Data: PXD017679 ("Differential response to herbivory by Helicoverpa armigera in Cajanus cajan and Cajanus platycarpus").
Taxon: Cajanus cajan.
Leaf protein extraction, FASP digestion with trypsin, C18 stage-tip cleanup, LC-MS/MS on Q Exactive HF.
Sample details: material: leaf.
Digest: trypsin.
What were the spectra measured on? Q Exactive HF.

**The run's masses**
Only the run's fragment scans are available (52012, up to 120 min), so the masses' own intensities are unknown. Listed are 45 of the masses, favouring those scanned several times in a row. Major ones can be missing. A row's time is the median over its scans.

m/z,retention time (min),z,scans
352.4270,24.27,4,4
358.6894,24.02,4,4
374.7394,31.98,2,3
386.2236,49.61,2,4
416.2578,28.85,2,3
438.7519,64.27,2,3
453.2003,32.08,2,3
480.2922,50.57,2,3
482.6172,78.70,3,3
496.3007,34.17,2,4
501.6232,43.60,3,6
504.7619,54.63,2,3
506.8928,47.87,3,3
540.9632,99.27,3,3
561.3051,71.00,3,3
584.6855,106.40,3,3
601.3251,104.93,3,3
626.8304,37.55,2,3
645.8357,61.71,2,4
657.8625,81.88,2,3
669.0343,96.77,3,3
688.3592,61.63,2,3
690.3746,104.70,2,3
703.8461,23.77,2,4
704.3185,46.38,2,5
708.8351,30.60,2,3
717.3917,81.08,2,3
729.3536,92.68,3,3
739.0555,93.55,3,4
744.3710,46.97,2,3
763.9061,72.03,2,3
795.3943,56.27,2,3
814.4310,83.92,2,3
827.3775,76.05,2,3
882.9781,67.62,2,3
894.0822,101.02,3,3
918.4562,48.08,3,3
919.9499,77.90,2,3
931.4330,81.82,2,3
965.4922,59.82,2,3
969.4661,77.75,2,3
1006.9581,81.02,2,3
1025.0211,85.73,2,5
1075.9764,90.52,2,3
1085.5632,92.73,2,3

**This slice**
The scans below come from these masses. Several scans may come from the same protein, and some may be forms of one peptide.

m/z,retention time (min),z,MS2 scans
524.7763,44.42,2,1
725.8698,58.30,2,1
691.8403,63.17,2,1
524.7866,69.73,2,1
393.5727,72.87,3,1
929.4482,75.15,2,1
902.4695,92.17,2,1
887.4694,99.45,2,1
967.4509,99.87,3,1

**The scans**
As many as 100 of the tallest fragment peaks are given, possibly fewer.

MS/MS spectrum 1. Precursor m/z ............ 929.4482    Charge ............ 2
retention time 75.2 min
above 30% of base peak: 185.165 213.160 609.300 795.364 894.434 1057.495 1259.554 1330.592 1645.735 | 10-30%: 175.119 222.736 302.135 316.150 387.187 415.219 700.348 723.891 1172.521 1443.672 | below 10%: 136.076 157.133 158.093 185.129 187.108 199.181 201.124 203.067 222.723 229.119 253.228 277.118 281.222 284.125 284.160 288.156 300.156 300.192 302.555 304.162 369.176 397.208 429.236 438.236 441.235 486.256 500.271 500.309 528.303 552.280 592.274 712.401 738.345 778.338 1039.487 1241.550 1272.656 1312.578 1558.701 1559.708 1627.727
Leading candidate: IVSDLASDYVGEGTFER, near certain
From: aspartyl aminopeptidase (KK1_025007, A0A151SDW7)
Annotation:
- 175.119: y1
- 304.162: y2
- 552.280: y4
- 609.300: y5
- 738.345: y6
- 795.364: y7
- 894.434: y8
- 1057.495: y9
- 1172.521: y10
- 1259.554: y11
- 1330.592: y12
- 1443.672: y13
- 1558.701: y14
- 1645.735: y15
- 213.160: b2
- 300.192: b3
- 415.219: b4
- 528.303: b5
- 158.093: y1-NH3
- 592.274: y5-NH3
- 778.338: y7-NH3
- 1039.487: y9-H2O
- 1241.550: y11-H2O
- 1312.578: y12-H2O
- 1627.727: y15-H2O
- 397.208: b4-H2O
- 185.165: a2
- 500.309: a5
- 157.133: internal LA-CO
- 185.129: internal LA
- 187.108: internal VS
- 201.124: internal DL-CO
- 203.067: internal SD
- 229.119: internal DL
- 277.118: internal FE
- 284.125: internal VSD-H2O
- 300.156: internal DLA
- 302.135: internal VSD
- 316.150: internal SDL
- 387.187: internal SDLA
- 136.076: immonium Y
- 1559.708: y14 13C

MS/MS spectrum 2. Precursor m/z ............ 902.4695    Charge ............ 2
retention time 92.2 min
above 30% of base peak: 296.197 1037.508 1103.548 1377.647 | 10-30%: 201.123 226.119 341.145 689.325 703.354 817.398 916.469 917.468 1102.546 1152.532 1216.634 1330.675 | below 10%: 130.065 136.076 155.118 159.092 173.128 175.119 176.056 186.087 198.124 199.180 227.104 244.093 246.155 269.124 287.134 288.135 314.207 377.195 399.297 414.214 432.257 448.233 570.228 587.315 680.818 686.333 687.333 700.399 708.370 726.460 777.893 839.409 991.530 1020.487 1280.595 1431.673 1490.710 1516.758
Leading candidate: LSIIPQDPTMFEGTVR, near certain
From: ABC-type xenobiotic transporter (KK1_043636, A0A151QYC8)
Annotation:
- 175.119: y1
- 432.257: y4
- 708.370: y6
- 839.409: y7
- 1037.508: y9
- 1152.532: y10
- 1280.595: y11
- 1377.647: y12
- 689.325: y12(2+)
- 201.123: b2
- 314.207: b3
- 1020.487: y9-NH3
- 680.818: y12-NH3(2+)
- 296.197: b3-H2O
- 173.128: a2
- 198.124: internal PQ-CO
- 226.119: internal PQ
- 244.093: internal QD
- 341.145: internal PQD

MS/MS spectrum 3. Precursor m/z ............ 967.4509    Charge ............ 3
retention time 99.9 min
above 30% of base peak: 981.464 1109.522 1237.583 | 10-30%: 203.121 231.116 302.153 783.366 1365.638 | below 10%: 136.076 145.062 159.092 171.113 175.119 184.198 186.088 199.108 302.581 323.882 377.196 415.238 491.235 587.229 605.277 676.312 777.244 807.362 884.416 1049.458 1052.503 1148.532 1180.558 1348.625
Leading candidate: MVALFDNEEVGSGSVQGAGAPTMFQAMR, near certain
From: aspartyl aminopeptidase (KK1_025007, A0A151SDW7)
Annotation:
- 175.119: y1
- 377.196: y3
- 783.366: y6
- 884.416: y7
- 981.464: y8
- 491.235: y8(2+)
- 1052.503: y9
- 1109.522: y10
- 1180.558: y11
- 1237.583: y12
- 1365.638: y13
- 231.116: b2
- 302.153: b3
- 415.238: b4
- 1049.458: b9
- 1148.532: b10
- 1348.625: y13-NH3
- 203.121: a2
- 145.062: internal GS
- 171.113: internal VA
- 186.088: internal QG
- 199.108: internal PT
- 605.277: internal PTMFQ
- 676.312: internal PTMFQA

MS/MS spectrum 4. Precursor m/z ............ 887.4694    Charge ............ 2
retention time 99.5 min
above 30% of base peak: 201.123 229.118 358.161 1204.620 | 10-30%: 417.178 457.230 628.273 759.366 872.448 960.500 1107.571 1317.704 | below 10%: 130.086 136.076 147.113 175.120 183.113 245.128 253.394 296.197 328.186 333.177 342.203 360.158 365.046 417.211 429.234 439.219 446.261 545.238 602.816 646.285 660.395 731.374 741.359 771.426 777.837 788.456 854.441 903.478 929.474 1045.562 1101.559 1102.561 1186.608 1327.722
Leading candidate: DLEVLPFGDQTIIGEK, near certain
From: ABC-type xenobiotic transporter (KK1_043636, A0A151QYC8)
Annotation:
- 147.113: y1
- 333.177: y3
- 446.261: y4
- 660.395: y6
- 788.456: y7
- 903.478: y8
- 960.500: y9
- 1107.571: y10
- 1204.620: y11
- 602.816: y11(2+)
- 1317.704: y12
- 229.118: b2
- 358.161: b3
- 457.230: b4
- 130.086: y1-NH3
- 429.234: y4-NH3
- 771.426: y7-NH3
- 1186.608: y11-H2O
- 439.219: b4-H2O
- 201.123: a2
- 245.128: internal PF
- 342.203: internal LEV
- 417.178: internal PFGD
- 545.238: internal PFGDQ
- 646.285: internal PFGDQT

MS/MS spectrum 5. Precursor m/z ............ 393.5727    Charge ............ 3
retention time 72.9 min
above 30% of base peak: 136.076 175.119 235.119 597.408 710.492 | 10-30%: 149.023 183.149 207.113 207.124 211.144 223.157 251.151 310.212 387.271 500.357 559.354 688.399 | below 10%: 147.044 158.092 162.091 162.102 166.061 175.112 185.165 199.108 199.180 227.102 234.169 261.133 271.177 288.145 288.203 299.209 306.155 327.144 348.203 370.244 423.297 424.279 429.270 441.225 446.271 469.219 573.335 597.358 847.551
Leading candidate: YAPHLPIVLR, very likely / YAPHLPLVLR, long shot
From: ABC-type xenobiotic transporter (KK1_043636, A0A151QYC8)
Annotation (best match):
- 175.119: y1
- 288.203: y2
- 387.271: y3
- 500.357: y4
- 597.408: y5
- 299.209: y5(2+)
- 710.492: y6
- 847.551: y7
- 424.279: y7(2+)
- 469.219: b4
- 158.092: y1-NH3
- 271.177: y2-NH3
- 370.244: y3-NH3
- 207.113: a2
- 441.225: a4
- 183.149: internal LP-CO
- 207.124: internal PH-CO
- 211.144: internal LP
- 223.157: internal HL-CO
- 235.119: internal PH
- 251.151: internal HL
- 306.155: internal APH
- 310.212: internal PIV
- 348.203: internal PHL
- 423.297: internal LPIV
- 136.076: immonium Y

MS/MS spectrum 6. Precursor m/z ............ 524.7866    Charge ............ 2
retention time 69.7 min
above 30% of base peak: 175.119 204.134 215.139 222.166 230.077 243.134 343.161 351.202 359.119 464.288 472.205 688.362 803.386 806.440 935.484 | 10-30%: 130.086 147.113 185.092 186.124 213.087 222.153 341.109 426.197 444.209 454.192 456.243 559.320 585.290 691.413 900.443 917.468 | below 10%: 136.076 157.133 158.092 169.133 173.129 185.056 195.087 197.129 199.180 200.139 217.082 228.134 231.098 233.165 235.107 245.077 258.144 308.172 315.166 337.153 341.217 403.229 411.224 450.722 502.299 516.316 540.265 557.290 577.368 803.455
Leading candidate: IEDNILFGK, near certain
From: ABC-type xenobiotic transporter (KK1_043636, A0A151QYC8)
Annotation:
- 147.113: y1
- 204.134: y2
- 351.202: y3
- 464.288: y4
- 577.368: y5
- 691.413: y6
- 806.440: y7
- 935.484: y8
- 243.134: b2
- 472.205: b4
- 585.290: b5
- 130.086: y1-NH3
- 186.124: y2-H2O
- 917.468: y8-H2O
- 454.192: b4-H2O
- 215.139: a2
- 444.209: a4
- 557.290: a5
- 200.139: internal NI-CO
- 217.082: internal ED-CO
- 228.134: internal NI
- 230.077: internal DN
- 245.077: internal ED
- 341.109: internal EDN-H2O
- 341.217: internal NIL
- 343.161: internal DNI
- 359.119: internal EDN
- 456.243: internal DNIL

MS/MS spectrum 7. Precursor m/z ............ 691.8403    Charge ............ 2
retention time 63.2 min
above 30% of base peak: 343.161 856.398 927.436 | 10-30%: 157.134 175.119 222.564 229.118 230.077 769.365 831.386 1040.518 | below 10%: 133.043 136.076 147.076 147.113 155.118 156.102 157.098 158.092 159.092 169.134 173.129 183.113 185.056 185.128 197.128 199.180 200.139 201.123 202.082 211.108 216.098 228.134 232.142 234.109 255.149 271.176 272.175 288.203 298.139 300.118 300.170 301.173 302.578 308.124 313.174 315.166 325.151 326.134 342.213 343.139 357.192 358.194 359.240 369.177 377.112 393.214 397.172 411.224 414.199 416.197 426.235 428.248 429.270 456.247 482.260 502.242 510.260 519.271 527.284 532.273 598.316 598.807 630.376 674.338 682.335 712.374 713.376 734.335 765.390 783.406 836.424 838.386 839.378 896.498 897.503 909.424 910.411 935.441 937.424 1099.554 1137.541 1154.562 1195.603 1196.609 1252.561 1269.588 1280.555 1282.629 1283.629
Leading candidate: LDNLASSYC[+57.0215]ALR, near certain
From: aspartyl aminopeptidase (KK1_025007, A0A151SDW7)
Annotation:
- 175.119: y1
- 288.203: y2
- 359.240: y3
- 519.271: y4
- 682.335: y5
- 769.365: y6
- 856.398: y7
- 927.436: y8
- 1040.518: y9
- 1154.562: y10
- 1269.588: y11
- 229.118: b2
- 343.161: b3
- 456.247: b4
- 527.284: b5
- 158.092: y1-NH3
- 271.176: y2-NH3
- 342.213: y3-NH3
- 502.242: y4-NH3
- 838.386: y7-H2O
- 839.378: y7-NH3
- 909.424: y8-H2O
- 910.411: y8-NH3
- 1137.541: y10-NH3
- 1252.561: y11-NH3
- 211.108: b2-H2O
- 325.151: b3-H2O
- 326.134: b3-NH3
- 510.260: b5-NH3
- 201.123: a2
- 315.166: a3
- 428.248: a4
- 157.134: internal LA-CO
- 185.128: internal LA
- 200.139: internal NL-CO
- 202.082: internal DN-CO
- 228.134: internal NL
- 230.077: internal DN
- 414.199: internal DNLA
- 133.043: immonium C(cam)
- 136.076: immonium Y

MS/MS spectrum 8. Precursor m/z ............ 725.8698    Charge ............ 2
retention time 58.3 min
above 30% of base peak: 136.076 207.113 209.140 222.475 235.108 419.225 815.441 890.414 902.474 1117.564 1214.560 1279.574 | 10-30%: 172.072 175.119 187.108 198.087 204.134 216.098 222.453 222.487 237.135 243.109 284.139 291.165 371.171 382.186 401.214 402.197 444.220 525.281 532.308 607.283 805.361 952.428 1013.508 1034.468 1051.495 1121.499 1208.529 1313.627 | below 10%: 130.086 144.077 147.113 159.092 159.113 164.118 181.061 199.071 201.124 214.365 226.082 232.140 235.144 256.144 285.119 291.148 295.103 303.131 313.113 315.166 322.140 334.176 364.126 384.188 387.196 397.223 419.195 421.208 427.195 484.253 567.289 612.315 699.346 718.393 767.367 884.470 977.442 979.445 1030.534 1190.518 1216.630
Leading candidate: AYVSQSPWIQSGK, near certain
From: ABC-type xenobiotic transporter (KK1_043636, A0A151QYC8)
Annotation:
- 147.113: y1
- 204.134: y2
- 291.165: y3
- 419.225: y4
- 532.308: y5
- 718.393: y6
- 815.441: y7
- 902.474: y8
- 1030.534: y9
- 1117.564: y10
- 1216.630: y11
- 235.108: b2
- 334.176: b3
- 421.208: b4
- 130.086: y1-NH3
- 187.108: y2-NH3
- 401.214: y4-H2O
- 402.197: y4-NH3
- 884.470: y8-H2O
- 1013.508: y9-NH3
- 207.113: a2
- 198.087: internal SQ-H2O
- 216.098: internal SQ
- 256.144: internal PW-CO
- 284.139: internal PW
- 285.119: internal SQS-H2O
- 303.131: internal SQS
- 315.166: internal VSQ
- 371.171: internal SPW
- 397.223: internal PWI
- 484.253: internal SPWI
- 525.281: internal PWIQ
- 612.315: internal PWIQS
- 136.076: immonium Y
- 159.092: immonium W

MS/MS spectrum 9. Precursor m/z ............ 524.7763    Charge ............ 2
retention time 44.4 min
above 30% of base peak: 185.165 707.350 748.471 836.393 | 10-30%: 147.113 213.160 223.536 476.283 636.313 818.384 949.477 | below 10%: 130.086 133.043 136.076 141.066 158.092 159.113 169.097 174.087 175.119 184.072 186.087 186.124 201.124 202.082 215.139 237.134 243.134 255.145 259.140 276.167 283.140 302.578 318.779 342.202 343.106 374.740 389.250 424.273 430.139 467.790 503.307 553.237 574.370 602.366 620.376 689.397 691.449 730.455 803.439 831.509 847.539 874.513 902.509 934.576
Leading candidate: VLEAC[+57.0215]SLTR, near certain
From: ABC-type xenobiotic transporter (KK1_043636, A0A151QYC8)
Annotation:
- 175.119: y1
- 276.167: y2
- 389.250: y3
- 476.283: y4
- 636.313: y5
- 707.350: y6
- 836.393: y7
- 949.477: y8
- 213.160: b2
- 342.202: b3
- 158.092: y1-NH3
- 259.140: y2-NH3
- 818.384: y7-H2O
- 185.165: a2
- 201.124: internal SL
- 215.139: internal LT
- 243.134: internal LE
- 133.043: immonium C(cam)

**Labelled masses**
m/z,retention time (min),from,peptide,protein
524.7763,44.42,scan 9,VLEAC[+57.0215]SLTR,ABC-type xenobiotic transporter (A0A151QYC8)
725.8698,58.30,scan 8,AYVSQSPWIQSGK,ABC-type xenobiotic transporter (A0A151QYC8)
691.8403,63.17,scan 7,LDNLASSYC[+57.0215]ALR,aspartyl aminopeptidase (A0A151SDW7)
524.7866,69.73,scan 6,IEDNILFGK,ABC-type xenobiotic transporter (A0A151QYC8)
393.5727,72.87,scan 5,YAPHLPIVLR,ABC-type xenobiotic transporter (A0A151QYC8)
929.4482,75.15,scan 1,IVSDLASDYVGEGTFER,aspartyl aminopeptidase (A0A151SDW7)
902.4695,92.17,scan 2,LSIIPQDPTMFEGTVR,ABC-type xenobiotic transporter (A0A151QYC8)
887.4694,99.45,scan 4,DLEVLPFGDQTIIGEK,ABC-type xenobiotic transporter (A0A151QYC8)
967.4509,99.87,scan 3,MVALFDNEEVGSGSVQGAGAPTMFQAMR,aspartyl aminopeptidase (A0A151SDW7)

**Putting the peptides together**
- Scans 1, 3 and 7: 3 peptides of aspartyl aminopeptidase (KK1_025007, A0A151SDW7). These scans cover residues 293-304, 324-351 and 353-369 of its 510 residues.
- Scans 2, 4, 5, 6, 8 and 9: 6 peptides of ABC-type xenobiotic transporter (KK1_043636, A0A151QYC8). These scans cover residues 403-424, 434-458, 976-985 and 1044-1059 of its 1213 residues.